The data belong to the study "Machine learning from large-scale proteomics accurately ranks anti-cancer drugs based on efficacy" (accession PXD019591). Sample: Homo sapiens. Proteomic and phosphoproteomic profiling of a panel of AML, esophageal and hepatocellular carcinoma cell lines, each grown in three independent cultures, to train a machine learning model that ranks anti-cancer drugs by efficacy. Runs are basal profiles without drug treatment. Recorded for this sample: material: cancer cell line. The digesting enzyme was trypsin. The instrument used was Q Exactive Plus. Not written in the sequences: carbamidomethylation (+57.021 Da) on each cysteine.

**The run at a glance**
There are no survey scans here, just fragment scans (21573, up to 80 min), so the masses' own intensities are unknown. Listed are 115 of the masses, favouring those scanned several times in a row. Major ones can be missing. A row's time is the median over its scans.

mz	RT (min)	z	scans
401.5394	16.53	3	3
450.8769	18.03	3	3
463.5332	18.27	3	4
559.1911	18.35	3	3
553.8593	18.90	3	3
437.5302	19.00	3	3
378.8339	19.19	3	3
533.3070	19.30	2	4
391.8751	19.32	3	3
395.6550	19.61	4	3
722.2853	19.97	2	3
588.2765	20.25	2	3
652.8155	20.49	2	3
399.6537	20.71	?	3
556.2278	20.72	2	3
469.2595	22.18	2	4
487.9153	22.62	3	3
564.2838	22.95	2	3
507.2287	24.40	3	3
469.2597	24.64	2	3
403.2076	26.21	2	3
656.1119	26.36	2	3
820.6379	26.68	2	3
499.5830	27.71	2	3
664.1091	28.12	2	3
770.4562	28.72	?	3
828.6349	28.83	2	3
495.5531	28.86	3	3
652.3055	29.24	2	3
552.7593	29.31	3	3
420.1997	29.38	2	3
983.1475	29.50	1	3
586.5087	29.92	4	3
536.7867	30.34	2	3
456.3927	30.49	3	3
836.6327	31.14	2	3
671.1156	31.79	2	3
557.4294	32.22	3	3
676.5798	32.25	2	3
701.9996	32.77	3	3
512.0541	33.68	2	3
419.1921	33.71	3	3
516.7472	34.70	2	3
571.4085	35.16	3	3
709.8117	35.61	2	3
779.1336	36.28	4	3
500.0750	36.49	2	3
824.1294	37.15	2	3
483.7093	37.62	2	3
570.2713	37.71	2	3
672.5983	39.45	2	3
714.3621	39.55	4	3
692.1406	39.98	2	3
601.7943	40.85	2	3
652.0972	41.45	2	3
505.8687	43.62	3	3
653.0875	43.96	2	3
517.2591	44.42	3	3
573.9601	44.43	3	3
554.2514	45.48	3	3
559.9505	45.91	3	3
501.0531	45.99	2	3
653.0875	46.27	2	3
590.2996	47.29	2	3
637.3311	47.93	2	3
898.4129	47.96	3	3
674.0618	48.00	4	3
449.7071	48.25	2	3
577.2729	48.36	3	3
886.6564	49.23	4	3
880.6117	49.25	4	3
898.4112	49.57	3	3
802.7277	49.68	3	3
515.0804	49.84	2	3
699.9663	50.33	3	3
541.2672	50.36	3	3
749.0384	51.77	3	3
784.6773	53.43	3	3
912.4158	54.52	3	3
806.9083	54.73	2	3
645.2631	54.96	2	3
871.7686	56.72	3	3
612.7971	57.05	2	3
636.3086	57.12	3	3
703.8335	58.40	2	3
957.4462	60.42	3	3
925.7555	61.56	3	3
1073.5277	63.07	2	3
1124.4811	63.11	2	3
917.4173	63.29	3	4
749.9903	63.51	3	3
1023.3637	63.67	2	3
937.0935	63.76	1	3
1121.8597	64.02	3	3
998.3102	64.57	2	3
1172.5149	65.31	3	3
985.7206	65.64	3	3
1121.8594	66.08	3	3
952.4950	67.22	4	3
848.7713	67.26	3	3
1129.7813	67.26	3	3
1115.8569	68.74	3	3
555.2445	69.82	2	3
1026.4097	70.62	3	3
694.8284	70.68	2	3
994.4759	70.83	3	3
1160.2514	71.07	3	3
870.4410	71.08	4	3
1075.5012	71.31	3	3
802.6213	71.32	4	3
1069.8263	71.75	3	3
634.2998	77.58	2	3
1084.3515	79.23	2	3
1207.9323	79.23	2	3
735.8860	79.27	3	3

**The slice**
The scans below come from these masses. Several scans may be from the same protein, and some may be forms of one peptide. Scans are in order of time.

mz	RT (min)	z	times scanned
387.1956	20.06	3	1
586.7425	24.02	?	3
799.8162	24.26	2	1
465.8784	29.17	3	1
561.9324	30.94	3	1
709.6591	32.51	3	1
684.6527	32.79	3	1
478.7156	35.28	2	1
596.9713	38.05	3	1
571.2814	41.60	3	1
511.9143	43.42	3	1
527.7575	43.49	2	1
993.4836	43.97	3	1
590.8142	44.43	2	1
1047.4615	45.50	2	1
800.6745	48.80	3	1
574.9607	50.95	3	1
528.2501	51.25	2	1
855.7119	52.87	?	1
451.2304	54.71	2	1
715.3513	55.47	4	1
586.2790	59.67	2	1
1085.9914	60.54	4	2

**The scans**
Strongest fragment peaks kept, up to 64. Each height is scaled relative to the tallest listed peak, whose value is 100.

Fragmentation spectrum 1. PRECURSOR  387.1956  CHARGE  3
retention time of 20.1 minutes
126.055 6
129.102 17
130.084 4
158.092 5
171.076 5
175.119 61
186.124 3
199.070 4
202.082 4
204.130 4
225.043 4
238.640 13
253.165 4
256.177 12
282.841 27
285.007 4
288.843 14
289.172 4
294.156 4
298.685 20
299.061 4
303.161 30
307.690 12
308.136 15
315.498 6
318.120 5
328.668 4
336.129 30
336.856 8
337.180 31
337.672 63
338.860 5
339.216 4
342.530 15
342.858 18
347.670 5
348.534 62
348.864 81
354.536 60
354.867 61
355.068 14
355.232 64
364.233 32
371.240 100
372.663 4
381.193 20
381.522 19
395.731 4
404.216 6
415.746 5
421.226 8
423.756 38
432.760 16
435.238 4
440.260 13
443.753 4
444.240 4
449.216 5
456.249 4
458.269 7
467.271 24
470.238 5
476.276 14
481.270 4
Fragment ions:
y_1 175.119
y_3 371.240
y_3^2 186.124
y_5^2 347.670
y_6^2 404.216
y_7^3 315.498
y_1-17 158.092
y_2-18 256.177
y_4-98 440.260
y_5-98^2 298.685
y_6-98^2 355.232
y_7-98^2 423.756
y_8-98^2 467.271
b_2-17 199.070
b_3-17 336.129
b_4-17 449.216
b_5-17^2 303.161
b_8-98^2 444.240
parent-98^3 354.536
parent-18^3 381.193
parent-17^3 381.522
parent-98^3 M+1 354.867
Candidate peptides:
* QSHLRS[+79.9663]PVR (0.99)
Source protein: Mitotic deacetylase-associated SANT domain protein (MIDEAS, Q6PJG2)

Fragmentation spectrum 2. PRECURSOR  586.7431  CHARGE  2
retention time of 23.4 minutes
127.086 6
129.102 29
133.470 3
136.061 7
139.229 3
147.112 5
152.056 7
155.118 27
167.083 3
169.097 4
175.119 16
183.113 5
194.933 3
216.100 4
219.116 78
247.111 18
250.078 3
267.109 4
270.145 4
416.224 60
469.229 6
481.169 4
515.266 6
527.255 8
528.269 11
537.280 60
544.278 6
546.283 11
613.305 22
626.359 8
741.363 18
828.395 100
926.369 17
Fragment ions:
y_1 175.119
y_4 416.224
y_5 544.278
y_8 926.369
b_2 247.111
y_5-17 527.255
y_6-98 613.305
y_7-98 741.363
y_8-98 828.395
b_2-64 183.113
b_3-64 270.145
a_2 219.116
int SQ 216.100
Candidate peptides:
* M[+15.9949]VSQS[+79.9663]QPGSR (0.95)
Source protein: CLIP-associating protein 2 (CLASP2, O75122)

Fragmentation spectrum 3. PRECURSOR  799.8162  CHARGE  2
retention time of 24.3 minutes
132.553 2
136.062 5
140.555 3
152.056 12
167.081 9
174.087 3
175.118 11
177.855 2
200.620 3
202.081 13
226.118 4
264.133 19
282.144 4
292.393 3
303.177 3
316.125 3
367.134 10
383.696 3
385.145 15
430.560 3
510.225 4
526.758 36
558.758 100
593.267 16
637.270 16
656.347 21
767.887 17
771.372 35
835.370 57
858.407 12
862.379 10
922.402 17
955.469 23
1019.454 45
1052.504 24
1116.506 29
Fragment ions:
y_1 175.118
y_2 303.177
y_7 835.370
y_8 922.402
y_9 1019.454
y_10 1116.506
y_10^2 558.758
b_2 202.081
b_3 316.125
y_7-64 771.372
y_8-64 858.407
y_10-64 1052.504
y_10-64^2 526.758
y_11-98^2 593.267
b_4-98 385.145
a_2 174.087
int PPS-18 264.133
int PPS 282.144
Candidate peptides:
* NSNS[+79.9663]PPSPSSM[+15.9949]NQR (0.99)
Source protein: Interferon regulatory factor 2-binding protein 2 (IRF2BP2, Q7Z5L9)

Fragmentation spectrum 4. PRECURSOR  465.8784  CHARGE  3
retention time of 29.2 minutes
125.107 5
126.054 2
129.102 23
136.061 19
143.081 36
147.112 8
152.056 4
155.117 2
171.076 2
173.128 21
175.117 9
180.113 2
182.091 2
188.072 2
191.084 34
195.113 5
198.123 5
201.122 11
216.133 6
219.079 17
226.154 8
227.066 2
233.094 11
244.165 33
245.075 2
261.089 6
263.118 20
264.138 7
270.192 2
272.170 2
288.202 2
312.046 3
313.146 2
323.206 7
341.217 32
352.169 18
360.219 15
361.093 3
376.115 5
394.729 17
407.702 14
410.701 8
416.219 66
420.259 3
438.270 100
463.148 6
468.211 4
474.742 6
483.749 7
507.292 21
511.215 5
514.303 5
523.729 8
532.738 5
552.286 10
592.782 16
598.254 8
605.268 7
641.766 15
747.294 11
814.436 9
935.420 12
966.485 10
Fragment ions:
y_1 147.112
y_2 244.165
y_3 341.217
y_4 438.270
y_5 605.268
y_7^2 410.701
y_8 935.420
y_8^2 468.211
y_9^2 532.738
y_10^2 598.254
y_11^2 641.766
b_2 201.122
y_1-18 129.102
y_2-18 226.154
y_3-18 323.206
y_4-18 420.259
y_5-98 507.292
y_9-98 966.485
y_9-98^2 483.749
y_9-18^2 523.729
y_11-98^2 592.782
a_2 173.128
int SM-28 191.084
int PP 195.113
int SK-18 198.123
int SK 216.133
int SM 219.079
int ED-18 227.066
int ME-28 233.094
int ED 245.075
int ME 261.089
int MED 376.115
int SMED 463.148
Candidate peptides:
* LSMEDSKS[+79.9663]PPPK (0.99)
Source protein: Regulation of nuclear pre-mRNA domain-containing protein 1B (RPRD1B, Q9NQG5)

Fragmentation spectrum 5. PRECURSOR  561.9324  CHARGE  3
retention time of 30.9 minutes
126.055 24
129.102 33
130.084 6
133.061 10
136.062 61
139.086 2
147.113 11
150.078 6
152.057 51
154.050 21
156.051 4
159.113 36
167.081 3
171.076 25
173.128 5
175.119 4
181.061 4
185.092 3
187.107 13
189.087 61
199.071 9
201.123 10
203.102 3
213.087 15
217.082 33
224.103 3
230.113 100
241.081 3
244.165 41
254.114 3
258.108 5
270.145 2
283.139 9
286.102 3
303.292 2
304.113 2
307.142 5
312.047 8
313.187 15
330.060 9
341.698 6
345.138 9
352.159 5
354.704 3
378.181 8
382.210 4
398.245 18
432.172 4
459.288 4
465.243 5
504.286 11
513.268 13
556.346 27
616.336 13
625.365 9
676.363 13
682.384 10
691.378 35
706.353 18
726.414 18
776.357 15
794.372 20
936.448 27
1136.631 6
Fragment ions:
y_1 147.113
y_2 244.165
y_4 459.288
y_5 556.346
b_2 217.082
b_3 304.113
b_4 432.172
y_1-18 129.102
y_1-17 130.084
y_6-98 625.365
y_6-98^2 313.187
y_7-98 726.414
b_2-18 199.071
b_3-18 286.102
a_2 189.087
int ESQ 345.138
Candidate peptides:
* SESQESLVTS[+79.9663]PSKPK (0.98)
Source protein: Putative Polycomb group protein ASXL2 (ASXL2, Q76L83)

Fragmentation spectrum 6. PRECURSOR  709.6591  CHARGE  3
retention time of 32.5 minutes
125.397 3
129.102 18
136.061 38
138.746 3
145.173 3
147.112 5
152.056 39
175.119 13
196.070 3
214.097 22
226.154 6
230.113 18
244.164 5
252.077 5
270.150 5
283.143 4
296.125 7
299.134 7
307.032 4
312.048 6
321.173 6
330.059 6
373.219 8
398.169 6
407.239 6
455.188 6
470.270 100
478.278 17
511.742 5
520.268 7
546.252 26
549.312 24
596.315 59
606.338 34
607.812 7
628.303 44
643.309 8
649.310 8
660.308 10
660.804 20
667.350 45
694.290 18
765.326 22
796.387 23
Fragment ions:
y_1 175.119
y_3 373.219
y_4 470.270
y_6 694.290
y_7 765.326
b_4 407.239
b_5 478.278
b_6 549.312
b_7 606.338
y_5-98^2 270.150
y_6-98 596.315
y_7-98 667.350
int PGQD 398.169
Candidate peptides:
* GLVHAAGPGQDSGSQAGS[+79.9663]PPTR (0.90)
Source protein: Mitochondrial potassium channel (CCDC51, Q96ER9)

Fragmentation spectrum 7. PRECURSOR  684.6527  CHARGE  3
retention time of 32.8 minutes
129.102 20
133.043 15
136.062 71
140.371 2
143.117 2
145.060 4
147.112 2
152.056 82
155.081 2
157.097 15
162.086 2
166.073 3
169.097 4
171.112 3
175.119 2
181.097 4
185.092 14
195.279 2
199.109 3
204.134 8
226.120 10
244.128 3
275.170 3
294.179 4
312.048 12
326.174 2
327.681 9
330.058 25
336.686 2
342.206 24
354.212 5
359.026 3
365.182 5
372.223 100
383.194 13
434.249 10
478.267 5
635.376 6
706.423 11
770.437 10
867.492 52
Fragment ions:
y_1 147.112
y_2 204.134
y_3 275.170
y_4 372.223
y_7^2 342.206
y_8 770.437
y_9 867.492
y_9^2 434.249
y_1-18 129.102
y_4-18 354.212
int PAG 226.120
int PSPT 383.194
Imm-C(cam) 133.043
Candidate peptides:
* KVSSSS[+79.9663]PQSGCPSPTIPAGK (0.45)
* KVSSS[+79.9663]SPQSGCPSPTIPAGK (0.15)
* KVSSSSPQS[+79.9663]GCPSPTIPAGK (0.15)
* KVSS[+79.9663]SSPQSGCPSPTIPAGK (0.05)
* none of these (0.20)
Same sequence; the site is what is uncertain.
Source protein: Putative Polycomb group protein ASXL2 (ASXL2, Q76L83)

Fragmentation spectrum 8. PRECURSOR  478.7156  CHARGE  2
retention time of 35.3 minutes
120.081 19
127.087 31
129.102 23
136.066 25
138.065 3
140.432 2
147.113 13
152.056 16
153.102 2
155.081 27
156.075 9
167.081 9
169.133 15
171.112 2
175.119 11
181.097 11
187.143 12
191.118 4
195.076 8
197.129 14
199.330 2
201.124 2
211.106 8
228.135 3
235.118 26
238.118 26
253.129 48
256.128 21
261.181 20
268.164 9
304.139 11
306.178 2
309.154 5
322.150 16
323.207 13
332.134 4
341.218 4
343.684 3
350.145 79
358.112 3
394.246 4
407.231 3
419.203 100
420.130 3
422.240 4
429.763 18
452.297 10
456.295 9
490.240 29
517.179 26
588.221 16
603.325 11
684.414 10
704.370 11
Fragment ions:
y_1 156.075
y_2 253.129
y_3 420.130
y_4 517.179
y_5 588.221
b_2 155.081
b_3 256.128
y_1-18 138.065
y_2-18 235.118
y_3-98 322.150
y_4-98 419.203
y_5-98 490.240
y_6-98 603.325
y_7-98 704.370
b_3-18 238.118
b_5-18 422.240
a_2 127.087
a_3 228.135
Candidate peptides:
* GPTLAPS[+79.9663]PH (0.99)
Source protein: Atrophin-1 (ATN1, P54259)

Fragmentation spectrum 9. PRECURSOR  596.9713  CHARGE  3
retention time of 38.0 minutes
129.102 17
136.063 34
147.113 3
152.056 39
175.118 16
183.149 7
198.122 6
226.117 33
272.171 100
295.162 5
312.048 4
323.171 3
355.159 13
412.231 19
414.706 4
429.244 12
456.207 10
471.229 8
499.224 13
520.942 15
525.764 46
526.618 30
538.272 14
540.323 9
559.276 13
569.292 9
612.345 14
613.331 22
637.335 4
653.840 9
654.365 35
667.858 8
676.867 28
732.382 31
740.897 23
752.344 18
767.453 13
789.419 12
Fragment ions: none
Candidate peptides: none found

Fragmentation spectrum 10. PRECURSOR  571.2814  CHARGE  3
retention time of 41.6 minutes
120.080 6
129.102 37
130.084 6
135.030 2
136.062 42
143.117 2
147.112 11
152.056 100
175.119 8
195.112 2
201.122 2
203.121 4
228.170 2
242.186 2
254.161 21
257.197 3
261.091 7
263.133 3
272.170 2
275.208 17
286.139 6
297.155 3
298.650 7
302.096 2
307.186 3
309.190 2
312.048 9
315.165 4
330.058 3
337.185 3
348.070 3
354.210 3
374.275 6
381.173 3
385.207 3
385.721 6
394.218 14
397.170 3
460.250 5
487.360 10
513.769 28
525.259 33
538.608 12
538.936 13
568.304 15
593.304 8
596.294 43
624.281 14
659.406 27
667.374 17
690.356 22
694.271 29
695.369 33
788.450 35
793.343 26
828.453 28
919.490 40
Fragment ions:
y_1 147.112
y_2 275.208
y_3 374.275
y_4 487.360
y_6 659.406
y_7 788.450
y_8 919.490
y_8^2 460.250
b_2 254.161
b_6 694.271
b_7 793.343
b_7^2 397.170
y_1-18 129.102
y_2-18 257.197
y_7-18^2 385.721
b_3-18 307.186
b_4-98 394.218
b_5-98 525.259
b_5-98^2 263.133
b_6-98 596.294
b_6-98^2 298.650
b_7-98 695.369
int VK 228.170
int ME 261.091
int GDL 286.139
int EGD 302.096
int GDLV 385.207
Candidate peptides:
* RPAS[+79.9663]MAVMEGDLVKK (0.99)
Source protein: Rho GTPase-activating protein 17 (ARHGAP17, Q68EM7)

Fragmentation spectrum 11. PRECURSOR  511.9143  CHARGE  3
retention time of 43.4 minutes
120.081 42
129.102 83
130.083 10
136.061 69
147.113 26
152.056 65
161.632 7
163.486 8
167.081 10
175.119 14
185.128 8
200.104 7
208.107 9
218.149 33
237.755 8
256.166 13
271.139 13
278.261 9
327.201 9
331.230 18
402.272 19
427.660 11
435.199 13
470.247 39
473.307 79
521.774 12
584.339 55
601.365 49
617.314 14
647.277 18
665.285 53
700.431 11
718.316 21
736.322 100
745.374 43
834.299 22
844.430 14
Fragment ions:
y_1 147.113
y_2 218.149
y_3 331.230
y_4 402.272
y_5 473.307
y_6 601.365
y_7 700.431
b_7 834.299
y_1-18 129.102
y_6-17 584.339
b_4-98 435.199
b_6-98 665.285
b_7-98 736.322
int AL 185.128
int QA 200.104
int AAL 256.166
int QAA 271.139
int AALA 327.201
Candidate peptides:
* S[+79.9663]DIHTEAVQAALAK (0.85)
* SDIHT[+79.9663]EAVQAALAK (0.15)
Same sequence; the site is what is uncertain.
Source protein: Disco-interacting protein 2 homolog B (DIP2B, Q9P265)

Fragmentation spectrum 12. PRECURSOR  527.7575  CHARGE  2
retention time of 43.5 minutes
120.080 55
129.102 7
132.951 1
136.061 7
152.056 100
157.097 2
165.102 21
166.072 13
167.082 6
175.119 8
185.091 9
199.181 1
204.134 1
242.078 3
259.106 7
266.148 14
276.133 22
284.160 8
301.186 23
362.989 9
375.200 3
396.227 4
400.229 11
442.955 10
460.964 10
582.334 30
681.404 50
Fragment ions:
y_1 175.119
y_3 400.229
b_2 276.133
b_3 375.200
y_5-98 582.334
y_6-98 681.404
b_2-17 259.106
Imm-F 120.080
Candidate peptides:
* FQVIS[+79.9663]PQR (0.98)
Source protein: mRNA-decapping enzyme 1B (DCP1B, Q8IZD4)

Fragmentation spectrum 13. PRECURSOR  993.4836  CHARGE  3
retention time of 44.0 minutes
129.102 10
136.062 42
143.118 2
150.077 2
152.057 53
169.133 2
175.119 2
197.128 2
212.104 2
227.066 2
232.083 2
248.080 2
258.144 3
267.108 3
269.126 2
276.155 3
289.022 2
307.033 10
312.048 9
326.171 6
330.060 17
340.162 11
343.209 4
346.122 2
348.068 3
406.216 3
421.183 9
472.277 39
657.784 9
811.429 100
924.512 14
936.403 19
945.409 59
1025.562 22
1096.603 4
Fragment ions:
y_2 276.155
y_4 472.277
y_7 811.429
y_7^2 406.216
y_8 924.512
y_9 1025.562
y_10 1096.603
y_1-18 129.102
y_2-18 258.144
int PVE 326.171
int PNQ 340.162
int SEE 346.122
Candidate peptides:
* LKGQVS[+79.9663]QETLSEEASSQATLPNQPVEK (0.15)
* LKGQVSQETLSEEAS[+79.9663]SQATLPNQPVEK (0.15)
* LKGQVSQETLSEEASS[+79.9663]QATLPNQPVEK (0.10)
* LKGQVSQETLS[+79.9663]EEASSQATLPNQPVEK (0.10)
* none of these (0.50)
Same sequence; the site is what is uncertain.
Source protein: Fanconi anemia group I protein (FANCI, Q9NVI1), if the peptide is right

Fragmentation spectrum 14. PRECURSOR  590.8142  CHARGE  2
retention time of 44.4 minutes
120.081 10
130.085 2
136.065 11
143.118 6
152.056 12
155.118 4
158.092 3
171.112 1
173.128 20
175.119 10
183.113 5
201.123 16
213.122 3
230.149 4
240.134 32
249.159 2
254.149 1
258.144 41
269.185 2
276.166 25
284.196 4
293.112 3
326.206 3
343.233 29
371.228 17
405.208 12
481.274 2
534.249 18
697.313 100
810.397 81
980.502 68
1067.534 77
Fragment ions:
y_1 175.119
y_2 276.166
y_3 405.208
y_4 534.249
y_5 697.313
y_6 810.397
y_8 980.502
y_9 1067.534
b_2 201.123
b_3 258.144
b_4 371.228
y_1-17 158.092
b_2-18 183.113
b_3-18 240.134
a_2 173.128
a_3 230.149
a_4 343.233
int GL-28 143.118
int GL 171.112
int GLI 284.196
int YE 293.112
Candidate peptides:
* ISGLIYEETR (0.99)
Source protein: Histone H4 (H4C1, P62805)

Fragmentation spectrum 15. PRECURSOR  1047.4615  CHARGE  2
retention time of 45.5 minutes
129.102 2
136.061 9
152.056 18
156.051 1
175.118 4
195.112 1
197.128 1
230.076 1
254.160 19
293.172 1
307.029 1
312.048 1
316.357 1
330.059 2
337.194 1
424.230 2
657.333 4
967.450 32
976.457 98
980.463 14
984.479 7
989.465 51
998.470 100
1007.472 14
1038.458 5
Fragment ions:
y_1 175.118
y_5 657.333
y_8 984.479
b_2 254.160
y_8-17 967.450
b_3-18 337.194
b_4-18 424.230
parent-98^2 998.470
parent-18^2 1038.458
Candidate peptides:
* RPTSTSSS[+79.9663]PETPEFSTFR (0.20)
* RPTS[+79.9663]TSSSPETPEFSTFR (0.15)
* RPT[+79.9663]STSSSPETPEFSTFR (0.10)
* RPTSTSS[+79.9663]SPETPEFSTFR (0.05)
* none of these (0.50)
Same sequence; the site is what is uncertain.
Source protein: Protein HIDE1 (HIDE1, A8MVS5), if the peptide is right

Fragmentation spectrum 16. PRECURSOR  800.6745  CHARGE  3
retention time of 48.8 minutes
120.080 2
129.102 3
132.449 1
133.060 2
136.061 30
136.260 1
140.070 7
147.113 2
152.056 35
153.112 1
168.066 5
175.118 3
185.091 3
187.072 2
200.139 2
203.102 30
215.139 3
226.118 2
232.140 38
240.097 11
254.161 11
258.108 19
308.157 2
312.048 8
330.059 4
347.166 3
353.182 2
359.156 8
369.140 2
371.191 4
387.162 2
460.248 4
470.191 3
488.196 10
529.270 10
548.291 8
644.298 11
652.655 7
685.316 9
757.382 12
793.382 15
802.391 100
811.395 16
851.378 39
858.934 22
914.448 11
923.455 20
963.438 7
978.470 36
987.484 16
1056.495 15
Fragment ions:
y_1 175.118
y_2 232.140
y_3 347.166
y_4 460.248
b_3 359.156
b_4 488.196
y_5-98 529.270
y_6-98 644.298
y_7-98 757.382
y_10-98 1056.495
y_15-98^2 851.378
b_4-18 470.191
a_2 203.102
int QEL-18 353.182
int QEL 371.191
Candidate peptides:
* TEQELPRPQS[+79.9663]PSDLDS[+79.9663]LDGR (0.98)
Source protein: Atrophin-1 (ATN1, P54259)

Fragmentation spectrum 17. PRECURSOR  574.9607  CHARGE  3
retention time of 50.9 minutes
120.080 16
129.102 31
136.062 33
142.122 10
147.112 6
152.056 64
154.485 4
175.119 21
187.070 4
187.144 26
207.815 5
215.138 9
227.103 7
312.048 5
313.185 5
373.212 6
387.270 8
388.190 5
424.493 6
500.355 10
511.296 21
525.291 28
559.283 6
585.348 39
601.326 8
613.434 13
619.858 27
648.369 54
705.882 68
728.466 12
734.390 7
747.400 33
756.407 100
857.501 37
Fragment ions:
y_1 175.119
y_3 387.270
y_4 500.355
y_5 613.434
y_6 728.466
y_7 857.501
y_10^2 585.348
b_2 215.138
y_11-98^2 619.858
y_12-98^2 648.369
y_13-98^2 705.882
y_14-98^2 756.407
a_2 187.144
int PSK 313.185
Candidate peptides:
* ITDGS[+79.9663]PSKEDLLVLR (0.99)
Source protein: Cohesin subunit SA-1 (STAG1, Q8WVM7)

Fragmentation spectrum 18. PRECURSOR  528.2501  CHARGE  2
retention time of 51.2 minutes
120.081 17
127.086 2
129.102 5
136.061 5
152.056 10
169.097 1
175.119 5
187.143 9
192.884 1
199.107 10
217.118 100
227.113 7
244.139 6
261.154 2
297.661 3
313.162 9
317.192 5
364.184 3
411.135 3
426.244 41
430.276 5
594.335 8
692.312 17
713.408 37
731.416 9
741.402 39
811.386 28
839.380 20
Fragment ions:
y_2 217.118
y_3 364.184
b_2 244.139
b_3 411.135
b_6 692.312
b_7 839.380
y_2-18 199.107
b_2-17 227.113
b_3-98 313.162
b_4-98 426.244
b_6-98 594.335
b_7-98 741.402
a_7 811.386
int PA 169.097
Imm-F 120.081
Candidate peptides:
* SRS[+79.9663]LPAFPT (0.95)
Source protein: Lysosomal-trafficking regulator (LYST, Q99698)

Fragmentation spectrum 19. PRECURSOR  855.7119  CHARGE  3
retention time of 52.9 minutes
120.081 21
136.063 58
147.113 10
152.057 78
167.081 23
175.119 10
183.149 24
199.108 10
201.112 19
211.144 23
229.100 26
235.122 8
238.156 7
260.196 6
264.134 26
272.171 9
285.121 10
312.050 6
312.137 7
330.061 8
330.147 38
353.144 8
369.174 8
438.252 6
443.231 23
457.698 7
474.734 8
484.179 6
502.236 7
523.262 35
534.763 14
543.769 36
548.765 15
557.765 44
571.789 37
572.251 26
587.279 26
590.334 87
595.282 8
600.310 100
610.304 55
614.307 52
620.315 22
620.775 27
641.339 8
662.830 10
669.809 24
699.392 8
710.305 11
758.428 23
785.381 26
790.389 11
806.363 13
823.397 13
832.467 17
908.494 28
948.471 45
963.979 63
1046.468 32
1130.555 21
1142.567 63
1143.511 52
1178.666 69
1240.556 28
Fragment ions:
y_1 175.119
y_5 610.304
y_10 1143.511
y_10^2 572.251
y_11 1240.556
y_11^2 620.775
b_2 211.144
b_4 443.231
b_6 641.339
y_9-98 948.471
y_9-98^2 474.734
y_10-98^2 523.262
y_11-98 1142.567
y_11-98^2 571.789
y_12-98^2 620.315
b_11-98 1130.555
b_20-98^2 1046.468
a_2 183.149
int PMT-18 312.137
int PMT 330.147
Imm-F 120.081
Candidate peptides:
* IPMTPTSSFVS[+79.9663]PPPPTAS[+79.9663]PHSNR (0.55)
* IPMTPTSSFVS[+79.9663]PPPPT[+79.9663]ASPHSNR (0.10)
* IPMTPTS[+79.9663]SFVSPPPPTAS[+79.9663]PHSNR (0.05)
* IPMTPTSS[+79.9663]FVSPPPPTAS[+79.9663]PHSNR (0.05)
* none of these (0.25)
Same sequence; the site is what is uncertain.
Source protein: Interferon regulatory factor 2-binding protein 2 (IRF2BP2, Q7Z5L9), if the peptide is right

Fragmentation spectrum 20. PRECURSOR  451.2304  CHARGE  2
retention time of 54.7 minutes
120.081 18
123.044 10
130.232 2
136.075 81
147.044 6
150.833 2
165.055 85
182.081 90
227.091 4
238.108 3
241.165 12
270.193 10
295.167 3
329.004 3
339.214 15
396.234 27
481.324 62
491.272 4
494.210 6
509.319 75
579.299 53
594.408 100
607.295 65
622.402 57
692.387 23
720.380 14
Fragment ions:
y_1 182.081
y_2 295.167
b_2 270.193
b_4 494.210
b_5 607.295
b_6 720.380
b_3-98 339.214
b_4-98 396.234
b_5-98 509.319
b_6-98 622.402
a_5 579.299
a_6 692.387
Imm-Y 136.075
Candidate peptides:
* RIS[+79.9663]GLIY (0.99)
Source protein: Histone H4 (H4C1, P62805)

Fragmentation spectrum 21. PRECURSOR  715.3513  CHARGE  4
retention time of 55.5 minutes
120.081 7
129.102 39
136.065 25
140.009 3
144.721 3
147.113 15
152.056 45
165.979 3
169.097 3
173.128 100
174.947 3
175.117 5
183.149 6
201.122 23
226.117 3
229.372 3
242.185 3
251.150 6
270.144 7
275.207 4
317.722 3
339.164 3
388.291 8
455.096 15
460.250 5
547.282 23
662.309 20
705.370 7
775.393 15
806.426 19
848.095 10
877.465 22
Fragment ions:
y_1 147.113
y_2 275.207
y_3 388.291
y_6 705.370
y_7 806.426
y_8 877.465
b_2 201.122
y_1-18 129.102
b_3-98 270.144
a_2 173.128
int IK 242.185
Candidate peptides:
* SLS[+79.9663]TSGESLYHVLGLDKNATSDDIKK (0.35)
* SLSTSGES[+79.9663]LYHVLGLDKNATSDDIKK (0.25)
* SLSTS[+79.9663]GESLYHVLGLDKNATSDDIKK (0.15)
* SLST[+79.9663]SGESLYHVLGLDKNATSDDIKK (0.05)
* none of these (0.20)
Same sequence; the site is what is uncertain.
Source protein: DnaJ homolog subfamily C member 5 (DNAJC5, Q9H3Z4), if the peptide is right

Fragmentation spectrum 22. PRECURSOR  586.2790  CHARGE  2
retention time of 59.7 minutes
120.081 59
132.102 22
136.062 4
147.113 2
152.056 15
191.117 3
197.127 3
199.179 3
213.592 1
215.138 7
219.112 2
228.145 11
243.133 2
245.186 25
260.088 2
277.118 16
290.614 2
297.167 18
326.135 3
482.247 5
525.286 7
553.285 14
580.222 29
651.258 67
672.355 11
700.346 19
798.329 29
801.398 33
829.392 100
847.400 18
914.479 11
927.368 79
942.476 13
Fragment ions:
y_1 132.102
y_2 245.186
b_2 228.145
b_5 580.222
b_5^2 290.614
b_6 651.258
b_6^2 326.135
b_7 798.329
b_8 927.368
b_3-98 297.167
b_5-98 482.247
b_6-98 553.285
b_7-98 700.346
b_8-98 829.392
b_9-98 942.476
int AF-28 191.117
int EL-28 215.138
int AF 219.112
int EL 243.133
int FE 277.118
Imm-F 120.081
Candidate peptides:
* RAS[+79.9663]GQAFELI (0.99)
Source protein: Stathmin (STMN1, P16949) (or a close relative)

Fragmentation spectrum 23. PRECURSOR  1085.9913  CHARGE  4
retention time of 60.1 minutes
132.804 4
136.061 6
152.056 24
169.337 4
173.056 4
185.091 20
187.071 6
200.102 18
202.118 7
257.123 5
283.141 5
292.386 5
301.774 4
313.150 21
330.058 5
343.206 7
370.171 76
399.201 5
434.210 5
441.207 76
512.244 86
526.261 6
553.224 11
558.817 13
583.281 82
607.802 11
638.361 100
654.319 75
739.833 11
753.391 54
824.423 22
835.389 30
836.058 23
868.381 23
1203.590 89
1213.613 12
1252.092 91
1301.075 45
Fragment ions: none
Candidate peptides: none found

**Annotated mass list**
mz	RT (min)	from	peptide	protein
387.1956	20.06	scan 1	QSHLRS[+79.9663]PVR	MIDEAS
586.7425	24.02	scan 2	M[+15.9949]VSQS[+79.9663]QPGSR	CLASP2
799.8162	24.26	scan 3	NSNS[+79.9663]PPSPSSM[+15.9949]NQR	IRF2BP2
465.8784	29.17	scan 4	LSMEDSKS[+79.9663]PPPK	RPRD1B
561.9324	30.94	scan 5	SESQESLVTS[+79.9663]PSKPK	ASXL2
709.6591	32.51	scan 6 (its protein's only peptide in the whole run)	GLVHAAGPGQDSGSQAGS[+79.9663]PPTR	CCDC51 (rests on one peptide)
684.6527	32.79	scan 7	KVSSSS[+79.9663]PQSGCPSPTIPAGK (site uncertain)	ASXL2
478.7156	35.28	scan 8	GPTLAPS[+79.9663]PH	ATN1
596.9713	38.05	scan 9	unknown	-
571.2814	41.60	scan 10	RPAS[+79.9663]MAVMEGDLVKK	ARHGAP17
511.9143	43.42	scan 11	S[+79.9663]DIHTEAVQAALAK (site uncertain)	DIP2B
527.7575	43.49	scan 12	FQVIS[+79.9663]PQR	DCP1B
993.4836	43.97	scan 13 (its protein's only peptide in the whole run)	LKGQVS[+79.9663]QETLSEEASSQATLPNQPVEK (only a guess)	FANCI, if the peptide is right (rests on one peptide)
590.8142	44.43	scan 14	ISGLIYEETR	H4C1
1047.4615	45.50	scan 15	RPTSTSSS[+79.9663]PETPEFSTFR (only a guess)	HIDE1, if the peptide is right
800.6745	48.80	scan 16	TEQELPRPQS[+79.9663]PSDLDS[+79.9663]LDGR	ATN1
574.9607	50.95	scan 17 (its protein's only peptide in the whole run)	ITDGS[+79.9663]PSKEDLLVLR	STAG1 (rests on one peptide)
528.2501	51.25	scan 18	SRS[+79.9663]LPAFPT	LYST
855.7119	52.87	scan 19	IPMTPTSSFVS[+79.9663]PPPPTAS[+79.9663]PHSNR (uncertain)	IRF2BP2, if the peptide is right
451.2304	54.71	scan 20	RIS[+79.9663]GLIY	H4C1
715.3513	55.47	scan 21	SLS[+79.9663]TSGESLYHVLGLDKNATSDDIKK (only a guess)	DNAJC5, if the peptide is right
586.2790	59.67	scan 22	RAS[+79.9663]GQAFELI	STMN1 (or a close relative)
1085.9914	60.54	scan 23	unknown	-

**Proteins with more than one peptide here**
- Scans 5 and 7: 2 peptides of Putative Polycomb group protein ASXL2 (ASXL2, Q76L83). These scans cover residues 134-153 and 515-529 of its 1435 residues.
- Scans 8 and 16: 2 peptides of Atrophin-1 (ATN1, P54259). These scans cover residues 92-111 and 349-357 of its 1190 residues.
- Scans 14 and 20: 2 peptides of Histone H4 (H4C1, P62805). These scans cover residues 46-56 of its 103 residues.